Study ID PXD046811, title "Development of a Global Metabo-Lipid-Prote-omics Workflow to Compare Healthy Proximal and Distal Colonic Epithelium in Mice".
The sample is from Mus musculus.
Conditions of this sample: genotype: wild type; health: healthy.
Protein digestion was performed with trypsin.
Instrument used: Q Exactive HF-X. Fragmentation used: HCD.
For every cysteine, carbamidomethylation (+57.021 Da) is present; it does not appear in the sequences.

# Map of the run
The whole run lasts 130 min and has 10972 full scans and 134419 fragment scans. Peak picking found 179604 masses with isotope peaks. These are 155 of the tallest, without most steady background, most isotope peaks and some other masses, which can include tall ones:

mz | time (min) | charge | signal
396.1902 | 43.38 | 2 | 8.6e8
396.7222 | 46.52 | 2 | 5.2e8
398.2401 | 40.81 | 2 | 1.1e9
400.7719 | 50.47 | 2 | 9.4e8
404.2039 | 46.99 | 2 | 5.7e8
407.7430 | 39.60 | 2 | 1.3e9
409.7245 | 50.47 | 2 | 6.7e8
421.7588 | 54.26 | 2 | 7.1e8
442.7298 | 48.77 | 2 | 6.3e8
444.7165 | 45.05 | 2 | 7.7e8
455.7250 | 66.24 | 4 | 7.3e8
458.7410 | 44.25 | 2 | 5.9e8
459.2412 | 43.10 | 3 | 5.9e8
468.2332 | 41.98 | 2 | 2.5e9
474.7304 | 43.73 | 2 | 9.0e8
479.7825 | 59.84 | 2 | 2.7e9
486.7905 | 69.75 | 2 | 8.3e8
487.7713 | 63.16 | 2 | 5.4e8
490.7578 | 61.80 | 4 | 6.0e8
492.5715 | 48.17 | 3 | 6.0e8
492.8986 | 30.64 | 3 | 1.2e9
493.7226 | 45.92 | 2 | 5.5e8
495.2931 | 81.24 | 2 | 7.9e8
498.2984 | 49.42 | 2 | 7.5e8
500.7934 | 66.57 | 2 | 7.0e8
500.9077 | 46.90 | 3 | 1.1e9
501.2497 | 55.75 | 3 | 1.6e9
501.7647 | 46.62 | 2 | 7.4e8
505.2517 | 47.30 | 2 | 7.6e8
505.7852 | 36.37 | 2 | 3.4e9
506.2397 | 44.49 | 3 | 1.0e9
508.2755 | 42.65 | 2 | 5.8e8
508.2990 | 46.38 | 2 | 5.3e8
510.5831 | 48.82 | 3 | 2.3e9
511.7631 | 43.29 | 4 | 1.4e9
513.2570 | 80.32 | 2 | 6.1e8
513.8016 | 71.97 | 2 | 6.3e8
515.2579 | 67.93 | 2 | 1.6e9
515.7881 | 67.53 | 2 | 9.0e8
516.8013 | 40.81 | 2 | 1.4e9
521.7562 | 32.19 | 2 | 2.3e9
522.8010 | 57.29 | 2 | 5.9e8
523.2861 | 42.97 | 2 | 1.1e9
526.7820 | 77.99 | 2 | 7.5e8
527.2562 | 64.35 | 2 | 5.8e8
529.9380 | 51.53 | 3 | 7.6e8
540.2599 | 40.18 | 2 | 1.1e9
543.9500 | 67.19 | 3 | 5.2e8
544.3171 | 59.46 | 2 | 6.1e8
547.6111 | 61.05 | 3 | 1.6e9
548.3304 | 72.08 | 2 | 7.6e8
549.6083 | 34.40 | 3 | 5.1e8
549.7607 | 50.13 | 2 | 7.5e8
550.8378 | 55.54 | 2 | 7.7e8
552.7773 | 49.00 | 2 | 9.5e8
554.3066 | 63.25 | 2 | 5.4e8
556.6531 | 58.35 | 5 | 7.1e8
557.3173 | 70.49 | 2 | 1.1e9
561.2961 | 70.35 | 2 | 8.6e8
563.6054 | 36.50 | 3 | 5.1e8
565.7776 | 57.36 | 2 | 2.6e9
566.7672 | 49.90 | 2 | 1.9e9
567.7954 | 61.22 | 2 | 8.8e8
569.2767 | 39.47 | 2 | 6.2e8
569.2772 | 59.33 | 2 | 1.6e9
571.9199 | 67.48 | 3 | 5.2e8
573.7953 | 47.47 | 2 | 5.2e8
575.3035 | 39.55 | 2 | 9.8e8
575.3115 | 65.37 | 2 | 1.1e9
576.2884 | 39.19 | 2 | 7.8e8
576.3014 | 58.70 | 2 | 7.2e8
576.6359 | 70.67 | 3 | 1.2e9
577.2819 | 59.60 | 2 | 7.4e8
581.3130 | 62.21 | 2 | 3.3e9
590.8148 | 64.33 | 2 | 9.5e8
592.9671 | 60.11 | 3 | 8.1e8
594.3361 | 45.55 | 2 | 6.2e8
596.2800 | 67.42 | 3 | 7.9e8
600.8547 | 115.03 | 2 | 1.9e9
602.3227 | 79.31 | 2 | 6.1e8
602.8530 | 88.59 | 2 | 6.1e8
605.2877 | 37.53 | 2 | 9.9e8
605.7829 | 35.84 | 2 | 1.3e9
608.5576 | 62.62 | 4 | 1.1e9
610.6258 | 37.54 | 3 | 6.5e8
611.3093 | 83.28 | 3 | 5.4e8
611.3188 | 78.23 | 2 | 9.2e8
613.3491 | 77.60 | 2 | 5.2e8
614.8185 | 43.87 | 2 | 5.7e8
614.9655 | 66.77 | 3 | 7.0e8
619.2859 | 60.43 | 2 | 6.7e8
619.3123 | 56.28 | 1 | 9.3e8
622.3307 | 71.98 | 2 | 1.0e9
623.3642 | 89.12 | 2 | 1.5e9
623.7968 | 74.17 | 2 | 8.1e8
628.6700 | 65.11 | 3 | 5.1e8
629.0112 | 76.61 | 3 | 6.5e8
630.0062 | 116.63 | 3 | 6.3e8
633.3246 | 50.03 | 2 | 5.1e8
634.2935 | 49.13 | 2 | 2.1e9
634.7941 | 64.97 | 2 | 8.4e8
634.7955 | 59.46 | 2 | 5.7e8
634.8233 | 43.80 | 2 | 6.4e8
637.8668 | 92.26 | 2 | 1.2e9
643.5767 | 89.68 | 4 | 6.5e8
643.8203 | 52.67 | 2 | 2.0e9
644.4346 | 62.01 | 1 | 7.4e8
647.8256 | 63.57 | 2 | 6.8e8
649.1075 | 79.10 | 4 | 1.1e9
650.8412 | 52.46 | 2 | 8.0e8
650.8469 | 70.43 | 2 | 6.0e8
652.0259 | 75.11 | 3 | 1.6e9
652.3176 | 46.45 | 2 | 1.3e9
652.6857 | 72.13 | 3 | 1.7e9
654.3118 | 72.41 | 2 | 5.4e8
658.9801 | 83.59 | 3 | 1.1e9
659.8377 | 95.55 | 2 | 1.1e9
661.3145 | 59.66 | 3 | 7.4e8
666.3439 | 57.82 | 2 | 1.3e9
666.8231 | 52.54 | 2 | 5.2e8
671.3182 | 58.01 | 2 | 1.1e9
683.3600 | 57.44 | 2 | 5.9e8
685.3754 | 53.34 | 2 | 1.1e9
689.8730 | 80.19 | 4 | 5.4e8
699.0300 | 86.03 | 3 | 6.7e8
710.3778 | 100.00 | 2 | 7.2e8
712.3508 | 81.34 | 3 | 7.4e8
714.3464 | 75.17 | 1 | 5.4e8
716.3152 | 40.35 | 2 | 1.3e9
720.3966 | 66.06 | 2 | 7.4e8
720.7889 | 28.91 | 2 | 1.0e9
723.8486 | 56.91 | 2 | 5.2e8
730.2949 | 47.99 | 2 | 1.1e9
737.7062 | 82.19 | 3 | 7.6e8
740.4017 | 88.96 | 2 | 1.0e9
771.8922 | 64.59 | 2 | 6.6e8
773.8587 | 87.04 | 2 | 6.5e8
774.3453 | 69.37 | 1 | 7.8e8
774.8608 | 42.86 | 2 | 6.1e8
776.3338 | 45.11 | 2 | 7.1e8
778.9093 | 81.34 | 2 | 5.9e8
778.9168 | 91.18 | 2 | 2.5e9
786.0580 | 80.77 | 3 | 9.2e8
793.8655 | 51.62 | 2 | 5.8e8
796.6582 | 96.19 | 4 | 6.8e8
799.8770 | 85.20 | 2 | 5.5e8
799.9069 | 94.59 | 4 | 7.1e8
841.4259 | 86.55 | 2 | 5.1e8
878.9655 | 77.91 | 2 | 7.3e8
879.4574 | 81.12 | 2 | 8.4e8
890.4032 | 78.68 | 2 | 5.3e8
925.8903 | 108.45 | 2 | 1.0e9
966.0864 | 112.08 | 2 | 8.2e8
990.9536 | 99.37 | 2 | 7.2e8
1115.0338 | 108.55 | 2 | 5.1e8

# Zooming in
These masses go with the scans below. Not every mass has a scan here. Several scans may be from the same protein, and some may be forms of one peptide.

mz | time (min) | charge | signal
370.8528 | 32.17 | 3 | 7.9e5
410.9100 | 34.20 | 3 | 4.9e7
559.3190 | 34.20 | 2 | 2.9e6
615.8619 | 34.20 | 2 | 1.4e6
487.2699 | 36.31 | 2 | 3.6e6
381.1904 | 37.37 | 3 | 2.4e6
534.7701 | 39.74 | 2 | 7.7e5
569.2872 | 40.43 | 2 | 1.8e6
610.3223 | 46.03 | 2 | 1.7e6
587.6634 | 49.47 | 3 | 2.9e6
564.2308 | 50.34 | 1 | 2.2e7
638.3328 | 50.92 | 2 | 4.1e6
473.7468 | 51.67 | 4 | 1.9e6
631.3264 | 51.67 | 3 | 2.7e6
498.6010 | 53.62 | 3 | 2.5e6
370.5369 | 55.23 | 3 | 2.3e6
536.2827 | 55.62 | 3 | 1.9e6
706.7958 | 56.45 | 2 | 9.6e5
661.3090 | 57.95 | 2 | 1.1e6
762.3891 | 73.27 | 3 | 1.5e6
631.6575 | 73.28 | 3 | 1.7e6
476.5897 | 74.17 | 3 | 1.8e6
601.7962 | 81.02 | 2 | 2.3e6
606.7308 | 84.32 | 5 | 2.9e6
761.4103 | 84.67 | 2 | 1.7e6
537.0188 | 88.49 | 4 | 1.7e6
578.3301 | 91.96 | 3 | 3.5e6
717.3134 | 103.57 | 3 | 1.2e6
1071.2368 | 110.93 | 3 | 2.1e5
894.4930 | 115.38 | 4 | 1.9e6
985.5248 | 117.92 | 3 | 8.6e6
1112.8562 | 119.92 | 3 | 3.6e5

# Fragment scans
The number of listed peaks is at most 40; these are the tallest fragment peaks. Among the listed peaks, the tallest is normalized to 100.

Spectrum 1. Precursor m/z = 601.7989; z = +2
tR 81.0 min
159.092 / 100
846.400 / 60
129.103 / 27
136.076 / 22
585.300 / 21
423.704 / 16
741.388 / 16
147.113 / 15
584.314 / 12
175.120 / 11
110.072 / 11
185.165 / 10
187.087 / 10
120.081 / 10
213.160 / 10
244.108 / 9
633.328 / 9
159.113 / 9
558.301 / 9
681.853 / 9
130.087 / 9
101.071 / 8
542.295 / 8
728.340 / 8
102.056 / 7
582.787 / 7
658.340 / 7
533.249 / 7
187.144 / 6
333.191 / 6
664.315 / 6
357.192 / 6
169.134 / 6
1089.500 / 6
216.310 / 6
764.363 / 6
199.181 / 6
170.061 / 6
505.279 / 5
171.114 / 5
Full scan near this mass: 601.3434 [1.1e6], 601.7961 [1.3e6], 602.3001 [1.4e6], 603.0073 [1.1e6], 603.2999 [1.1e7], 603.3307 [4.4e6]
Best match: LGWPEDTAWK (prob. 99%)
From: Protein FAM83E (Fam83e, Q80XS7)
Peak annotations: 102.056 -> immonium E; 129.103 -> y1-H2O; 130.087 -> y1-NH3; 147.113 -> y1; 159.092 -> immonium W; 171.114 -> b2; 244.108 -> GW internal; 333.191 -> y2; 357.192 -> b3; 423.704 -> y7++; 505.279 -> y4; 846.400 -> y7; 1089.500 -> y9

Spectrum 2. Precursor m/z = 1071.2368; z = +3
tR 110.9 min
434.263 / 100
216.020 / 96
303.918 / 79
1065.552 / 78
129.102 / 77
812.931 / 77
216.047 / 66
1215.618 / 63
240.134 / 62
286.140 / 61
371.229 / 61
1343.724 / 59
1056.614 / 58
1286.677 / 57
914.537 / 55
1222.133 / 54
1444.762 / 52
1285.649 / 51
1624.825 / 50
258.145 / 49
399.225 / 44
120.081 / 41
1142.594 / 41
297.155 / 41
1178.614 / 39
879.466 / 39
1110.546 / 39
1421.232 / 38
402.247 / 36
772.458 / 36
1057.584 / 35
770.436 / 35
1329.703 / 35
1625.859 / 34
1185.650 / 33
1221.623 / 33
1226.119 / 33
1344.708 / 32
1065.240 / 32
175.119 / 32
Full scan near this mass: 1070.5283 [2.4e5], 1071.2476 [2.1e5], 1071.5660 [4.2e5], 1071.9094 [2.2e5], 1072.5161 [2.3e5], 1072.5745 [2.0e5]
Best match: EKISALQSAGVVVSMSPAQLGTTIYKEFEK (prob. 60%)
From: Succinate--CoA ligase [ADP/GDP-forming] subunit alpha, mitochondrial (Suclg1, Q9WUM5), if the peptide is right
Peak annotations: 120.081 -> immonium F; 129.102 -> y1-H2O; 240.134 -> b2-H2O; 258.145 -> b2; 297.155 -> PAQ internal; 371.229 -> b3; 770.436 -> b7; 812.931 -> y14++; 1065.240 -> precursor-H2O+++; 1065.552 -> precursor-NH3+++; 1142.594 -> y21++; 1215.618 -> y10; 1221.623 -> y23++; 1222.133 -> y23++ isotope; 1285.649 -> y24++; 1421.232 -> y27++

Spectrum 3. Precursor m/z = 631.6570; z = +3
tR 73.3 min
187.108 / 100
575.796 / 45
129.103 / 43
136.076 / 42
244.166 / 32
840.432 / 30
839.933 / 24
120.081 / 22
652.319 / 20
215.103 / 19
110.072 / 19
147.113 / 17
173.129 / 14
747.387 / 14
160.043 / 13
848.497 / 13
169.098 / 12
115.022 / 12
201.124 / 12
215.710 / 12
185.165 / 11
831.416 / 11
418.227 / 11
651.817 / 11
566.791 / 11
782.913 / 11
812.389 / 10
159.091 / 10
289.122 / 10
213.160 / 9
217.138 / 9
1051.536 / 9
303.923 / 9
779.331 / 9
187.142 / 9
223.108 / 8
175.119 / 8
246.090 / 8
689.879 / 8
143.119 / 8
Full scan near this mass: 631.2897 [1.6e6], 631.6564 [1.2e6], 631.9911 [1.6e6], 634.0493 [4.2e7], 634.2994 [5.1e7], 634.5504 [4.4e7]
Best match: DVNADTILHYHQELPK (prob. 90%)
From: Unconventional myosin-VIIb (Myo7b, Q99MZ6)
Peak annotations: 110.072 -> immonium H; 129.103 -> y1-H2O; 136.076 -> immonium Y; 147.113 -> y1; 187.108 -> a2; 215.103 -> b2; 244.166 -> y2; 689.879 -> y11++; 747.387 -> y12++; 782.913 -> y13++; 831.416 -> y14-NH3++; 839.933 -> y14++; 840.432 -> y14++ isotope; 1051.536 -> y8

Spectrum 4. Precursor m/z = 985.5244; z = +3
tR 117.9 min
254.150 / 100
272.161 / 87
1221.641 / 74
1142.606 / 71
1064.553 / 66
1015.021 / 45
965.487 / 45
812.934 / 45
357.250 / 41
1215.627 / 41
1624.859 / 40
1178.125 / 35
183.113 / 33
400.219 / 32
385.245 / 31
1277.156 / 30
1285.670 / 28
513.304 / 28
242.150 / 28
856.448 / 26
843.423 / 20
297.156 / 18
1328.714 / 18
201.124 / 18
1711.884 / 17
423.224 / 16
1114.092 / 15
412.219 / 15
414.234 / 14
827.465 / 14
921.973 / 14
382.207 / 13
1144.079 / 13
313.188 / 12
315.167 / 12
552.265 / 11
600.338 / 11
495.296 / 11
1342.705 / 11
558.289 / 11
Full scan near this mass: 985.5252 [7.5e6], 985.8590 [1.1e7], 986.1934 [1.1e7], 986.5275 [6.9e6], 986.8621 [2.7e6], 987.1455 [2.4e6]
Best match: ISALQSAGVVVSMSPAQLGTTIYKEFEK (prob. 99%)
From: Succinate--CoA ligase [ADP/GDP-forming] subunit alpha, mitochondrial (Suclg1, Q9WUM5)
Peak annotations: 183.113 -> b2-H2O; 201.124 -> b2; 242.150 -> LQ internal; 254.150 -> b3-H2O; 272.161 -> b3; 297.156 -> PAQ internal; 313.188 -> ALQ internal; 315.167 -> SAGV internal; 357.250 -> a4; 385.245 -> b4; 400.219 -> SALQ internal; 423.224 -> y3; 495.296 -> b5-H2O; 513.304 -> b5; 552.265 -> y4; 600.338 -> b6; 812.934 -> y14++; 827.465 -> b9; 843.423 -> y6; 856.448 -> y15++; 921.973 -> y16++; 965.487 -> y17++; 1015.021 -> y18++; 1064.553 -> y19++; 1114.092 -> y20++; 1142.606 -> y21++; 1178.125 -> y22++; 1215.627 -> y10; 1221.641 -> y23++; 1277.156 -> y24-NH3++; 1285.670 -> y24++; 1328.714 -> y11; 1624.859 -> y14; 1711.884 -> y15

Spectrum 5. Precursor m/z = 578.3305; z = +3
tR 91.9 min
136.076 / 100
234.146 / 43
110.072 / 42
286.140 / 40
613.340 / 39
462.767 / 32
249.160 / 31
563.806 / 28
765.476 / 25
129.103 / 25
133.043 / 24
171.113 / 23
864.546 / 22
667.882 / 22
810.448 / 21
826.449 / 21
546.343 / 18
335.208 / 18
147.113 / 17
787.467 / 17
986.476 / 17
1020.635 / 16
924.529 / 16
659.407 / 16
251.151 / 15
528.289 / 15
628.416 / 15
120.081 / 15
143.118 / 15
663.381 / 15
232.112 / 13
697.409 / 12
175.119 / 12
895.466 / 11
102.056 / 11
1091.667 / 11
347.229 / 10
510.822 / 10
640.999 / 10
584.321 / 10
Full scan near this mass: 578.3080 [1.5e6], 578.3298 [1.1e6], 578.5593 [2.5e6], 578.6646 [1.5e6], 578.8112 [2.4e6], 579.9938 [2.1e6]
Best match: LGDLNEAGVVHNLLIR (prob. 99%)
From: Unconventional myosin-VIIb (Myo7b, Q99MZ6)
Peak annotations: 102.056 -> immonium E; 110.072 -> immonium H; 143.118 -> a2; 171.113 -> b2; 175.119 -> y1; 286.140 -> b3; 510.822 -> y9++; 546.343 -> y10++; 628.416 -> y5; 667.882 -> y12++; 765.476 -> y6; 810.448 -> y15++; 864.546 -> y7; 1020.635 -> y9; 1091.667 -> y10

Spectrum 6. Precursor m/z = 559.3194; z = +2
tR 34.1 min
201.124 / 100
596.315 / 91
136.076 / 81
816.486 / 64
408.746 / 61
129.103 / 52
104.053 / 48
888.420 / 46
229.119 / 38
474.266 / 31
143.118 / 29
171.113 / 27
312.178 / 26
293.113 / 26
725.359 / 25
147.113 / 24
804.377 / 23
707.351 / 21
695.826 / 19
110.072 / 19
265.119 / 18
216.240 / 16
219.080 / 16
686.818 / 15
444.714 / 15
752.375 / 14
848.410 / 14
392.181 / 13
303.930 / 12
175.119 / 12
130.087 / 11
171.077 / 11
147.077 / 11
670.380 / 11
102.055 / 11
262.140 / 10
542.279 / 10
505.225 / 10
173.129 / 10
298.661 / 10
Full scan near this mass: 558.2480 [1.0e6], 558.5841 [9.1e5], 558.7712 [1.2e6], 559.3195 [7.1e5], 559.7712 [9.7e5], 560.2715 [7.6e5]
Best match: GIMPGHIHKK (prob. 60%)
From: Succinate--CoA ligase [ADP/GDP-forming] subunit alpha, mitochondrial (Suclg1, Q9WUM5), if the peptide is right
Peak annotations: 104.053 -> immonium M; 110.072 -> immonium H; 129.103 -> y1-H2O; 130.087 -> y1-NH3; 143.118 -> a2; 147.113 -> y1; 171.113 -> b2; 408.746 -> y7++; 474.266 -> y8++; 542.279 -> PGHIH internal; 670.380 -> PGHIHK internal; 816.486 -> y7

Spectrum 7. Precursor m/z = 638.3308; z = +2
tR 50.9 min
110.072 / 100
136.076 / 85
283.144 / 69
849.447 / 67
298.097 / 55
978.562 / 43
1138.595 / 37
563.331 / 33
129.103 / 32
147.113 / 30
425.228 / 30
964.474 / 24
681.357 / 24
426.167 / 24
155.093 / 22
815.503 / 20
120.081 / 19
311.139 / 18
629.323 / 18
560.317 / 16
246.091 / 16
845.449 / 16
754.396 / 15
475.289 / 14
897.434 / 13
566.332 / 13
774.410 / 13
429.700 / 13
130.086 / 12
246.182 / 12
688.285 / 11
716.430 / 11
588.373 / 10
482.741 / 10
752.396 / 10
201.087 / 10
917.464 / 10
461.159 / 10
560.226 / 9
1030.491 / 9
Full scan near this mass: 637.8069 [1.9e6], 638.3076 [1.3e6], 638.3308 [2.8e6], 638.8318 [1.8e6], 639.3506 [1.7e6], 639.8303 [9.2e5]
Best match: HCYVQLGATVK (prob. 99%)
From: Unconventional myosin-VIIb (Myo7b, Q99MZ6)
Peak annotations: 110.072 -> immonium H; 129.103 -> y1-H2O; 130.086 -> y1-NH3; 136.076 -> immonium Y; 147.113 -> y1; 246.182 -> y2; 298.097 -> b2; 429.700 -> b7++; 461.159 -> b3; 475.289 -> y5; 560.226 -> b4; 588.373 -> y6; 629.323 -> precursor-H2O++; 688.285 -> b5; 716.430 -> y7; 815.503 -> y8; 978.562 -> y9; 1138.595 -> y10

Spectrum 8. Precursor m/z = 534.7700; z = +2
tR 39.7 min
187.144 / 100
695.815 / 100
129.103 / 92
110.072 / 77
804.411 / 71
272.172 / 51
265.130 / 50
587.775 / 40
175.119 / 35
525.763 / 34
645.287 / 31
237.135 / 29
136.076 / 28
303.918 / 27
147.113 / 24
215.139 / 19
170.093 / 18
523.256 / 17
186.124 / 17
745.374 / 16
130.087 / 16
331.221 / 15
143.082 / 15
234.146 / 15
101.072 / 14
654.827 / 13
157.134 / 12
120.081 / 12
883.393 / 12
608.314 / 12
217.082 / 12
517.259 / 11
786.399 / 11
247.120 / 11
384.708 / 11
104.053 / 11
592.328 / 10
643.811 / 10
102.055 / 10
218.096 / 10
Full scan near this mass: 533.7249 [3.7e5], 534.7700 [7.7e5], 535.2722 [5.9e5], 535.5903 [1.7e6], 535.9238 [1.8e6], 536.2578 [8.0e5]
Best match: unknown

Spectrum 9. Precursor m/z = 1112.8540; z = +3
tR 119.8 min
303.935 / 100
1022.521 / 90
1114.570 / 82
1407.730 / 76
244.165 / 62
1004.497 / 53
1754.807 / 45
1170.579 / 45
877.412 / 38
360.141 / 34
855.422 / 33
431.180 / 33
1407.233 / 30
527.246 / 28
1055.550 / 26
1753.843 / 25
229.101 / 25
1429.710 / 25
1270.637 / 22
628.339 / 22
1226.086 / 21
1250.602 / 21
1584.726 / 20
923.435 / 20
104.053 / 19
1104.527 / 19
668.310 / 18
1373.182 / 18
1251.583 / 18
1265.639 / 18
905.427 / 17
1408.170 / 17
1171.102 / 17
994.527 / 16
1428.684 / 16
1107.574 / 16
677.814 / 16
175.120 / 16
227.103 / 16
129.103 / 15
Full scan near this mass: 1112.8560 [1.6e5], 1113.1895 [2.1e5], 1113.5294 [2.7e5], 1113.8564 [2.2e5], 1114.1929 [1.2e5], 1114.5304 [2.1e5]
Best match: LHEVDLDTVPMMAMPEEEVDSLAEYTFPK (prob. 90%)
From: Unconventional myosin-VIIb (Myo7b, Q99MZ6)
Peak annotations: 104.053 -> immonium M; 129.103 -> y1-H2O; 244.165 -> y2; 360.141 -> PMM internal; 431.180 -> PMMA internal; 855.422 -> y7; 877.412 -> y15++; 905.427 -> b16++; 923.435 -> b8; 994.527 -> a9; 1004.497 -> b9-H2O; 1022.521 -> b9; 1055.550 -> y9; 1170.579 -> y10; 1250.602 -> b11; 1753.843 -> y15

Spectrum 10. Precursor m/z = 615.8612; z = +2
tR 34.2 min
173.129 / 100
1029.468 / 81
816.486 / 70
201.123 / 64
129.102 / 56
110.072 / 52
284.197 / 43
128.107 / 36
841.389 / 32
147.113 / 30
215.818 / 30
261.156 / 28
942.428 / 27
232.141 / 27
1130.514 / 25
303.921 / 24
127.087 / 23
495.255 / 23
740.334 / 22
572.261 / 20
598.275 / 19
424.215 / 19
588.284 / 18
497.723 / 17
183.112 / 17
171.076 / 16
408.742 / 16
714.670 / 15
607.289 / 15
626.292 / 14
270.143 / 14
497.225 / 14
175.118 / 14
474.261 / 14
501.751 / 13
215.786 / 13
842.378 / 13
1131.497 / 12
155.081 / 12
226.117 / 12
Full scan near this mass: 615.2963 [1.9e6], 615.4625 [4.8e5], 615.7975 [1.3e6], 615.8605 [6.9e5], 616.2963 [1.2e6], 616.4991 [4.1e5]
Best match: IGIMPGHIHKK (prob. 90%)
From: Succinate--CoA ligase [ADP/GDP-forming] subunit alpha, mitochondrial (Suclg1, Q9WUM5)
Peak annotations: 110.072 -> immonium H; 129.102 -> y1-H2O; 147.113 -> y1; 284.197 -> b3; 408.742 -> y7++; 816.486 -> y7
Apparently also in the isolation window: VTSTTNMAYNK, charge 2, m/z 615.30; its peaks: 201.123 -> b2; 261.156 -> y2; 495.255 -> y4; 841.389 -> y7; 1029.468 -> y9; 1130.514 -> y10

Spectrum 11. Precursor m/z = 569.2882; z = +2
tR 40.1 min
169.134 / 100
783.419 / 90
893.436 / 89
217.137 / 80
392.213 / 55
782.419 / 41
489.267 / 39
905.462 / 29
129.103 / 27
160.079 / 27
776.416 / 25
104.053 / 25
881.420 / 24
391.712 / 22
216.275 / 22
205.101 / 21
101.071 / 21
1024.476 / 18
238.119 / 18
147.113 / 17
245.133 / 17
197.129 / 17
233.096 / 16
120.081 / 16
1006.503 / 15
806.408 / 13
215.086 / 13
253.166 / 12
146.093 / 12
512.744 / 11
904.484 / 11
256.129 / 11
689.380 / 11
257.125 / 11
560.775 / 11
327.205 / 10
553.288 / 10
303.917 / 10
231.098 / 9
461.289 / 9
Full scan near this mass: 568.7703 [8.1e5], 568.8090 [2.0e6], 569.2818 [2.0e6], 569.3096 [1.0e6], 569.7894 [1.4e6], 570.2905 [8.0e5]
Best match: LMSSEEWKK (prob. 90%)
From: Unconventional myosin-VIIb (Myo7b, Q99MZ6)
Peak annotations: 104.053 -> immonium M; 129.103 -> y1-H2O; 147.113 -> y1; 217.137 -> a2; 245.133 -> b2; 461.289 -> y3; 512.744 -> y8++; 560.775 -> precursor-NH3++; 806.408 -> y6; 893.436 -> y7; 1024.476 -> y8
Apparently also in the isolation window: MTESSLPSASK, charge 2, m/z 569.28; its peaks: 233.096 -> b2; 392.213 -> y4; 489.267 -> y5; 776.416 -> y8; 905.462 -> y9; 1006.503 -> y10

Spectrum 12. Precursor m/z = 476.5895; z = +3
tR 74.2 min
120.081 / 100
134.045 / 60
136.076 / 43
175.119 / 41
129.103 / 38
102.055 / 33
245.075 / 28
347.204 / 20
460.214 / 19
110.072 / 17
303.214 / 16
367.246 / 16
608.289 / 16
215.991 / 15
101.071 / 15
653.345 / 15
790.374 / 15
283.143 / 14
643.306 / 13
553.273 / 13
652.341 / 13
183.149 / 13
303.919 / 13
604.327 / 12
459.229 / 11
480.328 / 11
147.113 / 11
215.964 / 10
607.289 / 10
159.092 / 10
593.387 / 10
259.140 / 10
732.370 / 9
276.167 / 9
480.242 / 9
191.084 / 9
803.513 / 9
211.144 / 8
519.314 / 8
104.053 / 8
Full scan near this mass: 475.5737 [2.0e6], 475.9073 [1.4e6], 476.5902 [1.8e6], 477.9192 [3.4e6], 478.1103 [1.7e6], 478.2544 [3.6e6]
Best match: LKTHLPIFSQED (prob. 90%)
From: Ectonucleotide pyrophosphatase/phosphodiesterase family member 1 (Enpp1, P06802)
Peak annotations: 101.071 -> immonium Q; 102.055 -> immonium E; 110.072 -> immonium H; 120.081 -> immonium F; 134.045 -> y1; 245.075 -> y2-H2O; 519.314 -> b9++; 593.387 -> b5; 803.513 -> b7

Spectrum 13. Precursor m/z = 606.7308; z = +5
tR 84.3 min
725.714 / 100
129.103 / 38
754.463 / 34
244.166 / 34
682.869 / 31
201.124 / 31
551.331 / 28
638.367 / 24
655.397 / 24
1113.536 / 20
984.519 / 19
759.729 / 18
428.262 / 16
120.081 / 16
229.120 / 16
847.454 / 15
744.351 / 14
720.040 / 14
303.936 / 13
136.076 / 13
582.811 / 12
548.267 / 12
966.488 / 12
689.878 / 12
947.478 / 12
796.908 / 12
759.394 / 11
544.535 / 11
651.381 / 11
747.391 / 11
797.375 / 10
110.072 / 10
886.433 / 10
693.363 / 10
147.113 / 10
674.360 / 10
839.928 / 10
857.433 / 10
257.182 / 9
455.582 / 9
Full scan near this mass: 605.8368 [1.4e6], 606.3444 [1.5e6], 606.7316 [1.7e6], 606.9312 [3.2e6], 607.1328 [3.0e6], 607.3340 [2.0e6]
Relative to scan 3, the neutral mass is about 1136.67 Da heavier. The peaks in common include that scan's y1, y2, y11++, y12++ and y14++.
Best match: KLWLNVTPGKDVNADTILHYHQELPK (prob. 90%)
From: Unconventional myosin-VIIb (Myo7b, Q99MZ6)
Peak annotations: 110.072 -> immonium H; 129.103 -> y1-H2O; 136.076 -> immonium Y; 147.113 -> y1; 201.124 -> VT internal; 244.166 -> y2; 428.262 -> b3; 582.811 -> y9++; 638.367 -> b5-NH3; 655.397 -> b5; 674.360 -> y17+++; 689.878 -> y11++; 693.363 -> y18+++; 725.714 -> y19+++; 747.391 -> y12++; 754.463 -> b6; 759.394 -> y20+++; 759.729 -> y20+++ isotope; 839.928 -> y14++

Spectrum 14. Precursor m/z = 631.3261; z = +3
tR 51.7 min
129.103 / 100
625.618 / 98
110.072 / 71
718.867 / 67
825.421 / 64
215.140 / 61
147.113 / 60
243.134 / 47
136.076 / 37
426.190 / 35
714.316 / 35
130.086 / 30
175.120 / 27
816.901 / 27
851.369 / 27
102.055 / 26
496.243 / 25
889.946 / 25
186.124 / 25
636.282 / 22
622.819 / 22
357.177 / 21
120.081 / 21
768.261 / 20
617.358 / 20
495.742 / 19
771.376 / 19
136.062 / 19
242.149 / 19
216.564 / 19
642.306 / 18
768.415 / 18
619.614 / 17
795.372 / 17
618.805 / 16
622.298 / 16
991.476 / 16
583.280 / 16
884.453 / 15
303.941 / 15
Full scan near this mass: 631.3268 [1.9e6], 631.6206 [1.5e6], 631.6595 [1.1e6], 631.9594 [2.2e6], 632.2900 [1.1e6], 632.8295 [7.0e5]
Best match: LENVSLSHQLTETQHR (prob. 99%)
From: Golgin subfamily A member 3 (Golga3, P55937)
Peak annotations: 102.055 -> immonium E; 110.072 -> immonium H; 175.120 -> y1; 215.140 -> a2; 242.149 -> QL internal; 243.134 -> b2; 357.177 -> b3; 496.243 -> b9-NH3++; 618.805 -> y10++; 718.867 -> y12++; 771.376 -> y6; 816.901 -> y14-NH3++; 825.421 -> y14++; 884.453 -> y7; 889.946 -> y15++; 991.476 -> b9-NH3

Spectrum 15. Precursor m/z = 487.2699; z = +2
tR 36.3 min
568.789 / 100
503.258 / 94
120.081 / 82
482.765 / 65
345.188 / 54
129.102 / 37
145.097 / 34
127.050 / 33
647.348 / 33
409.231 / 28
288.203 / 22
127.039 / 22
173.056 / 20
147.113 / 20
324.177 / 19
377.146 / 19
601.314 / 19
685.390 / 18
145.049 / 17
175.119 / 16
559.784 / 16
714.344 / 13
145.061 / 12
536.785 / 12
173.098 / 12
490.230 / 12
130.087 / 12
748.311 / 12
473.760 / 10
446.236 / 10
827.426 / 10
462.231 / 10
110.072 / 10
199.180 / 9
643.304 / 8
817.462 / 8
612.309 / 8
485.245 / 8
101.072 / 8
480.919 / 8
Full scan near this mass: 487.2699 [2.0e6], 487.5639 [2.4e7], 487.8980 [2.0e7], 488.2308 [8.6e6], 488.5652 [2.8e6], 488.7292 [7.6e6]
Best match: ERDIEALK (prob. 60%)
Peak annotations: 129.102 -> y1-H2O; 130.087 -> y1-NH3; 147.113 -> y1; 643.304 -> b5; 714.344 -> b6; 827.426 -> b7

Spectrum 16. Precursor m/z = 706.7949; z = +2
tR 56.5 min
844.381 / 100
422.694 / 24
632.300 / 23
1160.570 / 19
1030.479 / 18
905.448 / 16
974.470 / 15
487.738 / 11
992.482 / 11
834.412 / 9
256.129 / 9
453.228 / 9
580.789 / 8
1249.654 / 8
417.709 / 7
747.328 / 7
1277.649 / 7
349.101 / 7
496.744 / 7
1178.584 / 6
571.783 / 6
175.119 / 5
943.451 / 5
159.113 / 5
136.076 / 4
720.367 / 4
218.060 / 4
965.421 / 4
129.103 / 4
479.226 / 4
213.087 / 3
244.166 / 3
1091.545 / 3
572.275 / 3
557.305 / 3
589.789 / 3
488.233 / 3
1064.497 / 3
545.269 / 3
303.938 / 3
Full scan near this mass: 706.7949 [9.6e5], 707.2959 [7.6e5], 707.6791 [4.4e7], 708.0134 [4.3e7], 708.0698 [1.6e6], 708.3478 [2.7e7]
Best match: CGMVDDQFESPK (prob. 90%)
From: Sickle tail protein (Skt, A2AQ25)
Peak annotations: 129.103 -> y1-H2O; 218.060 -> b2; 244.166 -> y2; 349.101 -> b3; 965.421 -> y8; 1064.497 -> y9
Apparently also in the isolation window: ALRTDYNASVSVPDSSGPER, charge 3, m/z 707.68; its peaks: 175.119 -> y1; 545.269 -> y5; 557.305 -> b5; 632.300 -> y6; 720.367 -> b6; 747.328 -> y7; 834.412 -> b7; 844.381 -> y8; 905.448 -> b8; 943.451 -> y9; 992.482 -> b9; 1030.479 -> y10; 1091.545 -> b10; 1178.584 -> b11; 1277.649 -> b12

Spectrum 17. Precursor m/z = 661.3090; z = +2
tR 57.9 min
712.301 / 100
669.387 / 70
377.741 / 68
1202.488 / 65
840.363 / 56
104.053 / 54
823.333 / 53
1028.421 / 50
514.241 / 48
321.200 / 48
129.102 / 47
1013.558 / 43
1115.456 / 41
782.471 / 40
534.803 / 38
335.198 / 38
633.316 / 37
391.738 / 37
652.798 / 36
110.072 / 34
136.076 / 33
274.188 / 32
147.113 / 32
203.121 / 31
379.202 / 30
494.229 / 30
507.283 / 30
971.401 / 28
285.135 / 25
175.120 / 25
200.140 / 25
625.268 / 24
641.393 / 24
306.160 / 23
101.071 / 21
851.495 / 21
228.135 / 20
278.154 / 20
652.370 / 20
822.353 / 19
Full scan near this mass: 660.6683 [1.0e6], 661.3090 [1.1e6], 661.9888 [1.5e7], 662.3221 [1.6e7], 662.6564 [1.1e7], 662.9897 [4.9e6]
Best match: NLEFYHEDVR (prob. 50%)
From: Sickle tail protein (Skt, A2AQ25), if the peptide is right
Peak annotations: 110.072 -> immonium H; 136.076 -> immonium Y; 175.120 -> y1; 200.140 -> a2; 228.135 -> b2; 274.188 -> y2; 652.798 -> precursor-NH3++

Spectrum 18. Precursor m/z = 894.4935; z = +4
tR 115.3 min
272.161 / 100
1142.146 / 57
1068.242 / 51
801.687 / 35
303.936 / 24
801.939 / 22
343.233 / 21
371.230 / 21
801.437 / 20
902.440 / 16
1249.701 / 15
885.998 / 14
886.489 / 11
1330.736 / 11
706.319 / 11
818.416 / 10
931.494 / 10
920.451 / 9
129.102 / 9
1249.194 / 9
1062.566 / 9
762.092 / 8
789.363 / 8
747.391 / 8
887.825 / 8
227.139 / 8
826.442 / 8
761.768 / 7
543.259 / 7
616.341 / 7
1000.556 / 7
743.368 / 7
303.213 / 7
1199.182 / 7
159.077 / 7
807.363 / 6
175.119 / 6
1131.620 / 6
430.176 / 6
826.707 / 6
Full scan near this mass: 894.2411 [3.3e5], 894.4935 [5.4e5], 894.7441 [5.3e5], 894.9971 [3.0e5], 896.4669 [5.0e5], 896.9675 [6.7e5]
Best match: TGLVPTACLYTIPSVTKPSTQLLSLLAMSPEKR isolated at M+2 (prob. 90%)
From: Unconventional myosin-VIIb (Myo7b, Q99MZ6)
Peak annotations: 159.077 -> b2; 175.119 -> y1; 272.161 -> b3; 303.213 -> y2; 343.233 -> a4; 371.230 -> b4; 430.176 -> PTAC internal; 543.259 -> PTACL internal; 616.341 -> y5; 706.319 -> PTACLY internal; 747.391 -> y6; 761.768 -> y21+++; 818.416 -> y7; 885.998 -> y16++; 931.494 -> y8; 1000.556 -> y18++; 1068.242 -> y29+++; 1131.620 -> y10; 1142.146 -> y21++; 1249.194 -> y23++; 1249.701 -> y23++ isotope; 1330.736 -> y24++

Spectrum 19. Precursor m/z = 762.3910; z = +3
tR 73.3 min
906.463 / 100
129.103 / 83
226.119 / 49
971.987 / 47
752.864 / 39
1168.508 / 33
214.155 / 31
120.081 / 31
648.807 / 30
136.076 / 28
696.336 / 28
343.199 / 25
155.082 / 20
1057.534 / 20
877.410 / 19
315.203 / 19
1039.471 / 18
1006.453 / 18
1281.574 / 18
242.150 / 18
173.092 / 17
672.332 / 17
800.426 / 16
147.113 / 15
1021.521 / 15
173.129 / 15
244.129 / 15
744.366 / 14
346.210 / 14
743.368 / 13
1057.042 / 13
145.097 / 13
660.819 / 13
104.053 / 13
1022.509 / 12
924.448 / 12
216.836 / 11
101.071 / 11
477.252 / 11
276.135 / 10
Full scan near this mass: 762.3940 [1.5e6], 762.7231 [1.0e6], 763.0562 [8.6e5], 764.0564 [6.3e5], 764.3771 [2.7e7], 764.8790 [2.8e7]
Best match: ATAVMPDGQFKDISLSEYKGK (prob. 90%)
From: Peroxiredoxin-1 (Prdx1, P35700)
Peak annotations: 101.071 -> immonium Q; 104.053 -> immonium M; 120.081 -> immonium F; 129.103 -> y1-H2O; 136.076 -> immonium Y; 145.097 -> a2; 147.113 -> y1; 155.082 -> b2-H2O; 173.092 -> b2; 226.119 -> b3-H2O; 244.129 -> b3; 276.135 -> QF internal; 315.203 -> y3-NH3; 343.199 -> b4; 800.426 -> y14++; 906.463 -> y16++; 971.987 -> y17++; 1021.521 -> y18++; 1057.042 -> y19++

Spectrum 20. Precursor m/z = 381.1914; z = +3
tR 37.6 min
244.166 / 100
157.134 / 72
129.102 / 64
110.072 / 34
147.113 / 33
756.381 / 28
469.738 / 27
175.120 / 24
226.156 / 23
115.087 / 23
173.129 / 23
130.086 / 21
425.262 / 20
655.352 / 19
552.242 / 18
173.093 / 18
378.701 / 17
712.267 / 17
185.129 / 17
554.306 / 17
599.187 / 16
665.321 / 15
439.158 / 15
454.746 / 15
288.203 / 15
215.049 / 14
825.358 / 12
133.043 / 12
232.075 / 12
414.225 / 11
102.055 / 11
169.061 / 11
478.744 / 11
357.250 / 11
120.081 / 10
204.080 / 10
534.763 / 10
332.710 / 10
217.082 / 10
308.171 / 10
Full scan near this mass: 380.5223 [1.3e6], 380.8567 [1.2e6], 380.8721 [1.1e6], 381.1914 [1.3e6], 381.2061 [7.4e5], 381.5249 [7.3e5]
Best match: GQSLDDLHTR (prob. 60%)
From: Golgin subfamily A member 3 (Golga3, P55937), if the peptide is right
Peak annotations: 110.072 -> immonium H; 169.061 -> b2-NH3; 175.120 -> y1; 469.738 -> y8-H2O++; 478.744 -> y8++

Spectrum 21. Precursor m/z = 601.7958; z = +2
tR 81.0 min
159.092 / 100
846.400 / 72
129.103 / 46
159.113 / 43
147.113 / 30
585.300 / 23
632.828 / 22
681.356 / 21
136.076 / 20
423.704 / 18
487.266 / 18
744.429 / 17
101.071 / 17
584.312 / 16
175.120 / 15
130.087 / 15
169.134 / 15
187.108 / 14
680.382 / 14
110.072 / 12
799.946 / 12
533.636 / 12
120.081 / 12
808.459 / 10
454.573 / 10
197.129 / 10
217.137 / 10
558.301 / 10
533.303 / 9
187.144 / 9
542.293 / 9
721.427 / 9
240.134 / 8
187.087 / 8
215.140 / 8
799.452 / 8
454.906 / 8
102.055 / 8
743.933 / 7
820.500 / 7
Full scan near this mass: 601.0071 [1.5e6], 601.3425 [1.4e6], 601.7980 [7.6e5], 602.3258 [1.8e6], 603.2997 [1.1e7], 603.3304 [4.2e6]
Same precursor as scan 1 and at about the same time. The peaks in common include that scan's y1, y7 and y7++.
Best match: LGWPEDTAWK (prob. 60%)
From: Protein FAM83E (Fam83e, Q80XS7), if the peptide is right
Peak annotations: 102.055 -> immonium E; 129.103 -> y1-H2O; 130.087 -> y1-NH3; 147.113 -> y1; 159.092 -> immonium W; 423.704 -> y7++; 487.266 -> y4-H2O; 846.400 -> y7

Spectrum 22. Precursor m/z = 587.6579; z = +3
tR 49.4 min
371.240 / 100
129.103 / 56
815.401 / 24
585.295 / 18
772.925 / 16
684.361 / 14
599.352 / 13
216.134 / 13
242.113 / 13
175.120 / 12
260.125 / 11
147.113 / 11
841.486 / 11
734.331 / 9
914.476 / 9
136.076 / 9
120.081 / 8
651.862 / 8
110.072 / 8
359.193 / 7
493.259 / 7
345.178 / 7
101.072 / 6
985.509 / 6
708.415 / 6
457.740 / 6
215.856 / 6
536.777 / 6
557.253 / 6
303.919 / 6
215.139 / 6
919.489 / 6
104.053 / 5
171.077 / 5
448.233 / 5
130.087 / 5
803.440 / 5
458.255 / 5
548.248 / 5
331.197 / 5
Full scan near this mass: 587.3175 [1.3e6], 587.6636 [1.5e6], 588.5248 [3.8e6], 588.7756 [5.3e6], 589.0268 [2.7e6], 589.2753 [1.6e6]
Best match: SKEISQFVNKPNLQK isolated at M+1 (prob. 80%)
Peak annotations: 101.072 -> immonium Q; 120.081 -> immonium F; 129.103 -> y1-H2O; 130.087 -> y1-NH3; 147.113 -> y1; 216.134 -> b2; 345.178 -> b3; 599.352 -> y5; 651.862 -> y11++; 772.925 -> y13++; 841.486 -> y7; 919.489 -> b8

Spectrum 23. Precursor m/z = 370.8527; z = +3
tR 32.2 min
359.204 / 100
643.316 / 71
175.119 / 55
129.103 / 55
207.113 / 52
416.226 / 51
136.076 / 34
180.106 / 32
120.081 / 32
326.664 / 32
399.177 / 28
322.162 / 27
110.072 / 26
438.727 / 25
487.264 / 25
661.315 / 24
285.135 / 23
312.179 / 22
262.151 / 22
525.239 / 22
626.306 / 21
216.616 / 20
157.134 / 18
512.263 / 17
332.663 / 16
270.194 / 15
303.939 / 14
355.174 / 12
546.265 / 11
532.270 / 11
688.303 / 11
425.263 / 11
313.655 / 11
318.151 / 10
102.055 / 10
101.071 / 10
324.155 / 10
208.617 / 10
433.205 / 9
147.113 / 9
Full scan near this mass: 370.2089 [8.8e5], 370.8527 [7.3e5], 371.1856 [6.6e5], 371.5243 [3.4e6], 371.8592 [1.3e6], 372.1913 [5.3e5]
Best match: SFSKEVEER (prob. 99%)
From: Eukaryotic translation initiation factor 4 gamma 1 (Eif4g1, Q6NZJ6)
Peak annotations: 102.055 -> immonium E; 120.081 -> immonium F; 175.119 -> y1; 207.113 -> a2; 216.616 -> b4-H2O++; 322.162 -> y5-H2O++; 433.205 -> y3; 438.727 -> y7++; 512.263 -> y8++; 532.270 -> y4; 643.316 -> y5-H2O; 661.315 -> y5
Apparently also in the isolation window: FHNLNAGPSR, charge 3, m/z 371.52; its peaks: 262.151 -> y2; 285.135 -> b2; 359.204 -> y3; 399.177 -> b3; 416.226 -> y4; 487.264 -> y5; 626.306 -> b5

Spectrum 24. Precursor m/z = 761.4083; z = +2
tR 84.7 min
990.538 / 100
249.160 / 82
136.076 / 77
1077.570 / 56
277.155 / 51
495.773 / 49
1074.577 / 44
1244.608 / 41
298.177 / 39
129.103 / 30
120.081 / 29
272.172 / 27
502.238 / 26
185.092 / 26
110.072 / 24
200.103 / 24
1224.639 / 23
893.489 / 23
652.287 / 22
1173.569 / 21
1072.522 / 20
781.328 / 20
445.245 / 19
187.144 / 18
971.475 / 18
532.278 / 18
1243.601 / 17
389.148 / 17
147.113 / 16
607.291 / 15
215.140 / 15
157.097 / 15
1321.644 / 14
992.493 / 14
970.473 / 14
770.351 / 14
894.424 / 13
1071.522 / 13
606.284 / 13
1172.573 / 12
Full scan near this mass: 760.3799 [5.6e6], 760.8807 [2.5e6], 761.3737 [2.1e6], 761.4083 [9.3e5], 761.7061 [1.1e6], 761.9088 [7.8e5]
Best match: SPLFSPPEGPQLPR (prob. 90%)
From: Protein FAM83E (Fam83e, Q80XS7)
Peak annotations: 120.081 -> immonium F; 157.097 -> a2; 185.092 -> b2; 272.172 -> y2; 298.177 -> b3; 445.245 -> b4; 495.773 -> y9++; 532.278 -> b5; 893.489 -> y8; 990.538 -> y9; 1077.570 -> y10; 1224.639 -> y11

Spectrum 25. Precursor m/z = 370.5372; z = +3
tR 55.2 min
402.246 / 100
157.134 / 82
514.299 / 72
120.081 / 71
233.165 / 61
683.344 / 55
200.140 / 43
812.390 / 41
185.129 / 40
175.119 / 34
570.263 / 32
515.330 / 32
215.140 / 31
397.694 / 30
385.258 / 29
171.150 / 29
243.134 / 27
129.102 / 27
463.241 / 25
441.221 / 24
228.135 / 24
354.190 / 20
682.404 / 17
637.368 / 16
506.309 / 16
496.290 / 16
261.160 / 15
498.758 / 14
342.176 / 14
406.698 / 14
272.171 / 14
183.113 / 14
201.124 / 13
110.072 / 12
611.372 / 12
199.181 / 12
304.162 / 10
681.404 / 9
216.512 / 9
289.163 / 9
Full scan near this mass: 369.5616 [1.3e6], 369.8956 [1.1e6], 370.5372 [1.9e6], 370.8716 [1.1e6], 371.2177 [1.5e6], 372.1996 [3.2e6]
Best match: LALELEHER (prob. 99%)
From: Golgin subfamily A member 3 (Golga3, P55937)
Peak annotations: 110.072 -> immonium H; 157.134 -> a2; 175.119 -> y1; 185.129 -> b2; 304.162 -> y2; 342.176 -> y5++; 397.694 -> y6-H2O++; 406.698 -> y6++; 441.221 -> y3; 463.241 -> y7++; 498.758 -> y8++; 570.263 -> y4; 683.344 -> y5; 812.390 -> y6

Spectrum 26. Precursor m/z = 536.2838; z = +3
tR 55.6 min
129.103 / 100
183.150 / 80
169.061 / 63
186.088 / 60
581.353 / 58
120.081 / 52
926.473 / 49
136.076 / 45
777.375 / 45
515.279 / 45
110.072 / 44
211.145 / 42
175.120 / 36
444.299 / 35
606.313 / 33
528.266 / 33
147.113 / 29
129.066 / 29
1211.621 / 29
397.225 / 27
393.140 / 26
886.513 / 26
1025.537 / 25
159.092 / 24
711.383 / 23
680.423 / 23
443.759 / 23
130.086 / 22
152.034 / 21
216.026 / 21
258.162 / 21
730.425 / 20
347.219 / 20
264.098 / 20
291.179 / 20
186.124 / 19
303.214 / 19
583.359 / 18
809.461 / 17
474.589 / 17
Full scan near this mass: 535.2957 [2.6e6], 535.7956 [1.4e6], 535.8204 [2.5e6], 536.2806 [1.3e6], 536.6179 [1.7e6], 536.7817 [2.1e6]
Best match: GQPIWVTANHQEVK (prob. 90%)
From: Ectonucleotide pyrophosphatase/phosphodiesterase family member 1 (Enpp1, P06802)
Peak annotations: 110.072 -> immonium H; 129.103 -> y1-H2O; 130.086 -> y1-NH3; 147.113 -> y1; 159.092 -> immonium W; 169.061 -> b2-NH3; 186.088 -> b2; 397.225 -> PIW internal; 474.589 -> y12+++; 606.313 -> y10++; 711.383 -> y12++; 926.473 -> y8; 1025.537 -> y9; 1211.621 -> y10

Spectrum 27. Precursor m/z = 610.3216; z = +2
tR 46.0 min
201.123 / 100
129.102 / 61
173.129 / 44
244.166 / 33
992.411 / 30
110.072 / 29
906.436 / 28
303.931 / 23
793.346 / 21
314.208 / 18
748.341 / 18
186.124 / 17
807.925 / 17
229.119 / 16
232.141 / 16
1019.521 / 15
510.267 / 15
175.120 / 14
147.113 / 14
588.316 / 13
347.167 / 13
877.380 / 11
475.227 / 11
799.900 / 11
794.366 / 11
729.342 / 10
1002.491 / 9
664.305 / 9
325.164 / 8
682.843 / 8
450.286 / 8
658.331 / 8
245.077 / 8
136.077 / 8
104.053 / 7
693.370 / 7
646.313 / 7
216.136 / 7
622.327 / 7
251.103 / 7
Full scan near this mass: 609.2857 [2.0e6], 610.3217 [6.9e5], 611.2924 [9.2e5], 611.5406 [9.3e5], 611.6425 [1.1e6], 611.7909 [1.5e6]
Best match: SLLLECDKNK (prob. 99%)
From: Unconventional myosin-VIIb (Myo7b, Q99MZ6)
Peak annotations: 129.102 -> y1-H2O; 147.113 -> y1; 173.129 -> a2; 201.123 -> b2; 314.208 -> b3; 510.267 -> y8++; 664.305 -> y5; 793.346 -> y6; 906.436 -> y7; 1002.491 -> y8-NH3; 1019.521 -> y8

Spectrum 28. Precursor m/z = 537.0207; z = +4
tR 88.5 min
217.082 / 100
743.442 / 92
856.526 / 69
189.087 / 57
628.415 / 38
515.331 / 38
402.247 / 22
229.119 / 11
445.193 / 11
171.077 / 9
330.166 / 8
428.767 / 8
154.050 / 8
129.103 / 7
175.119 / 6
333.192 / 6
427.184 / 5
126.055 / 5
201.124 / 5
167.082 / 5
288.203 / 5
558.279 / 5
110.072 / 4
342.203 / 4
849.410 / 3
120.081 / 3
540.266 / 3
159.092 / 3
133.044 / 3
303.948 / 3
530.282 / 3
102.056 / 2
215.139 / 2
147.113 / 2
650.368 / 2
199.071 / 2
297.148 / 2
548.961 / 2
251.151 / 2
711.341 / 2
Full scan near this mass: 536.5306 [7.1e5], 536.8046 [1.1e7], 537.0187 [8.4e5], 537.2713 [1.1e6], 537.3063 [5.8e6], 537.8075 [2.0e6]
Best match: QMTLHIADLCLGTDKDWK (prob. 60%)
From: Unconventional myosin-VIIb (Myo7b, Q99MZ6), if the peptide is right
Peak annotations: 110.072 -> immonium H; 129.103 -> y1-H2O; 133.044 -> immonium C(cam); 147.113 -> y1; 159.092 -> immonium W; 297.148 -> b5-H2O++; 333.192 -> y2; 711.341 -> y12++; 849.410 -> y7

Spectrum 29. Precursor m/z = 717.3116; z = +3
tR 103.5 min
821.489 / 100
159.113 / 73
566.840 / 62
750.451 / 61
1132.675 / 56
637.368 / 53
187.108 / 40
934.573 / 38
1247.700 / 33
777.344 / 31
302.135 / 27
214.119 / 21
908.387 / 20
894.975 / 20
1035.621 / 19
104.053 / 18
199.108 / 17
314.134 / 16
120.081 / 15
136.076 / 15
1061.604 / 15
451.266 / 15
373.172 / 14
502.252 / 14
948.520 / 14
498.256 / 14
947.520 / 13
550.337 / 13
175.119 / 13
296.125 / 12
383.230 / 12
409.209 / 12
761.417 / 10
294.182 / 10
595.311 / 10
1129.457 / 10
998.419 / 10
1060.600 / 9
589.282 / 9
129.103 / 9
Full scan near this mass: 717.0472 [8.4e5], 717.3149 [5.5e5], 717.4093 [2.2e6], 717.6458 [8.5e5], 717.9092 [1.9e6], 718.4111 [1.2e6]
Best match: NYHIFYCMLMGMSPEEK (prob. 90%)
From: Unconventional myosin-VIIb (Myo7b, Q99MZ6)
Peak annotations: 104.053 -> immonium M; 120.081 -> immonium F; 129.103 -> y1-H2O; 136.076 -> immonium Y; 502.252 -> y4; 589.282 -> y5; 777.344 -> y7; 908.387 -> y8; 998.419 -> b7; 1129.457 -> b8
Apparently also in the isolation window: DTGVISVLTSGLDR, charge 2, m/z 716.89; its peaks: 175.119 -> y1; 373.172 -> b4; 761.417 -> y7; 947.520 -> y9; 1060.600 -> y10

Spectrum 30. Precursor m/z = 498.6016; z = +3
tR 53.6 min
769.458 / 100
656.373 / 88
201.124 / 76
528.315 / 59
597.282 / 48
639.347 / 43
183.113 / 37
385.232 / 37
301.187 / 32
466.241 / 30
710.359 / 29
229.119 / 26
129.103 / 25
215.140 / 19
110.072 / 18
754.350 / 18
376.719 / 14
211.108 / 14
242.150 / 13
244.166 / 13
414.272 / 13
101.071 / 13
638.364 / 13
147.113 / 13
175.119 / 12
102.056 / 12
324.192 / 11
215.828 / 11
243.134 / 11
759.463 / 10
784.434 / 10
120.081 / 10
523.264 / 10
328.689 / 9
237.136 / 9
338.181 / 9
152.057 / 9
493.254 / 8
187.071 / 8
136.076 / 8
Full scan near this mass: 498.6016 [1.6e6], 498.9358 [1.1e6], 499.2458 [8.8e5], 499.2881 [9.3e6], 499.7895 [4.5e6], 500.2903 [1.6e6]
Best match: KRLEEQLMQYR (prob. 99%)
From: Golgin subfamily A member 3 (Golga3, P55937)
Peak annotations: 101.071 -> immonium Q; 102.056 -> immonium E; 136.076 -> immonium Y; 175.119 -> y1; 328.689 -> b5++; 338.181 -> y2; 466.241 -> y3; 597.282 -> y4; 638.364 -> b5-H2O; 639.347 -> b5-NH3; 656.373 -> b5; 710.359 -> y5; 784.434 -> b6
Apparently also in the isolation window: EVLQNLGPK, charge 2, m/z 499.29; its peaks: 147.113 -> y1; 229.119 -> b2; 244.166 -> y2; 301.187 -> y3; 414.272 -> y4; 528.315 -> y5; 769.458 -> y7

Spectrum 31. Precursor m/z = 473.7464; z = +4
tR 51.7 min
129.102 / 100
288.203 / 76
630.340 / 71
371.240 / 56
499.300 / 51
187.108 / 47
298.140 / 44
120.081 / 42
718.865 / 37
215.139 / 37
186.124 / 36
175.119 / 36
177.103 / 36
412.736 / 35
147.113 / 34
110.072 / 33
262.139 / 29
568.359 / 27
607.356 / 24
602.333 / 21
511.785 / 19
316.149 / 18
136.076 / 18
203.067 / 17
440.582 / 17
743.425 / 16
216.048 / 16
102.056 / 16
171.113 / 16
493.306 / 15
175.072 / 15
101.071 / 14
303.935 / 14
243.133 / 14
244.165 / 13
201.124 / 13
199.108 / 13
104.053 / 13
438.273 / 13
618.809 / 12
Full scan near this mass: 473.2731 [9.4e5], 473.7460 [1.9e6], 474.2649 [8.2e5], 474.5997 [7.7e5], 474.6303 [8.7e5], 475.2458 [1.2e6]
Same neutral mass as scan 14, at another charge and at about the same time. The peaks in common include that scan's b2, y1, y10++ and y12++.
Best match: LENVSLSHQLTETQHR (prob. 90%)
From: Golgin subfamily A member 3 (Golga3, P55937)
Peak annotations: 101.071 -> immonium Q; 102.056 -> immonium E; 110.072 -> immonium H; 175.119 -> y1; 215.139 -> a2; 243.133 -> b2; 262.139 -> y4-H2O++; 618.809 -> y10++; 718.865 -> y12++
Apparently also in the isolation window: DSLMQPVR, charge 2, m/z 473.25; its peaks: 203.067 -> b2; 316.149 -> b3; 371.240 -> y3; 499.300 -> y4; 630.340 -> y5; 743.425 -> y6

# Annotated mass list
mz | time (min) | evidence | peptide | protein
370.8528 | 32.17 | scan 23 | SFSKEVEER | Eif4g1
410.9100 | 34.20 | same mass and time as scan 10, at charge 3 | IGIMPGHIHKK | Suclg1
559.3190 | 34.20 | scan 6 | GIMPGHIHKK (uncertain) | Suclg1, if the peptide is right
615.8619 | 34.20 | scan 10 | IGIMPGHIHKK | Suclg1
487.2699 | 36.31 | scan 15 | ERDIEALK (uncertain) | -
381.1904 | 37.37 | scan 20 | GQSLDDLHTR (uncertain) | Golga3, if the peptide is right
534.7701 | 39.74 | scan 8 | no label | -
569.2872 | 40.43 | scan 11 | LMSSEEWKK | Myo7b
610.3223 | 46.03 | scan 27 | SLLLECDKNK | Myo7b
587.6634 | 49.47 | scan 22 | SKEISQFVNKPNLQK isolated at M+1 (uncertain) | -
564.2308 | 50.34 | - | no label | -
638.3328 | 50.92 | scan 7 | HCYVQLGATVK | Myo7b
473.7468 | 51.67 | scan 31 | LENVSLSHQLTETQHR | Golga3
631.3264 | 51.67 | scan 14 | LENVSLSHQLTETQHR | Golga3
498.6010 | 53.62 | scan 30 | KRLEEQLMQYR | Golga3
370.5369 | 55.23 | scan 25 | LALELEHER | Golga3
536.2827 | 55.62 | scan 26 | GQPIWVTANHQEVK | Enpp1
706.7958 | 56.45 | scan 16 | CGMVDDQFESPK | Skt
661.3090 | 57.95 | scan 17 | NLEFYHEDVR (uncertain) | Skt, if the peptide is right
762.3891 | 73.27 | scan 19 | ATAVMPDGQFKDISLSEYKGK | Prdx1
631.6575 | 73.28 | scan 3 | DVNADTILHYHQELPK | Myo7b
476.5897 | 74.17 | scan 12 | LKTHLPIFSQED | Enpp1
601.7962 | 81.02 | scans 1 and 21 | LGWPEDTAWK | Fam83e
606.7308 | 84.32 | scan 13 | KLWLNVTPGKDVNADTILHYHQELPK | Myo7b
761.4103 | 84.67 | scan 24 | SPLFSPPEGPQLPR | Fam83e
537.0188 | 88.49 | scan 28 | QMTLHIADLCLGTDKDWK (uncertain) | Myo7b, if the peptide is right
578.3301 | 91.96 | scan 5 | LGDLNEAGVVHNLLIR | Myo7b
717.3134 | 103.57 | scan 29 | NYHIFYCMLMGMSPEEK | Myo7b
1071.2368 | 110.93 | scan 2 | EKISALQSAGVVVSMSPAQLGTTIYKEFEK (uncertain) | Suclg1, if the peptide is right
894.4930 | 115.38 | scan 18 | TGLVPTACLYTIPSVTKPSTQLLSLLAMSPEKR isolated at M+2 | Myo7b
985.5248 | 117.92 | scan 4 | ISALQSAGVVVSMSPAQLGTTIYKEFEK | Suclg1
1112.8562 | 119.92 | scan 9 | LHEVDLDTVPMMAMPEEEVDSLAEYTFPK | Myo7b

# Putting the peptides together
- Scans 1 and 24: 2 peptides of Protein FAM83E (Fam83e, Q80XS7). These scans cover residues 117-126 and 301-314 of its 481 residues. Scan 21 may belong here too.
- Scans 3, 5, 7, 9, 11, 13, 18, 27 and 29: 9 peptides of Unconventional myosin-VIIb (Myo7b, Q99MZ6). These scans cover residues 73-88, 251-267, 947-975, 1331-1341, 1551-1583, 1890-1915 and 1965-1983 of its 2113 residues. Scan 28 may belong here too.
- Scans 4 and 10: 2 peptides of Succinate--CoA ligase [ADP/GDP-forming] subunit alpha, mitochondrial (Suclg1, Q9WUM5). These scans cover residues 183-193 and 315-342 of its 346 residues. Scans 2 and 6 may belong here too.
- Scans 12 and 26: 2 peptides of Ectonucleotide pyrophosphatase/phosphodiesterase family member 1 (Enpp1, P06802). These scans cover residues 285-298 and 895-906 of its 906 residues.
- Scans 14, 25, 30 and 31: 3 peptides of Golgin subfamily A member 3 (Golga3, P55937). These scans cover residues 156-166, 611-626 and 1106-1114 of its 1487 residues. Scan 20 may belong here too.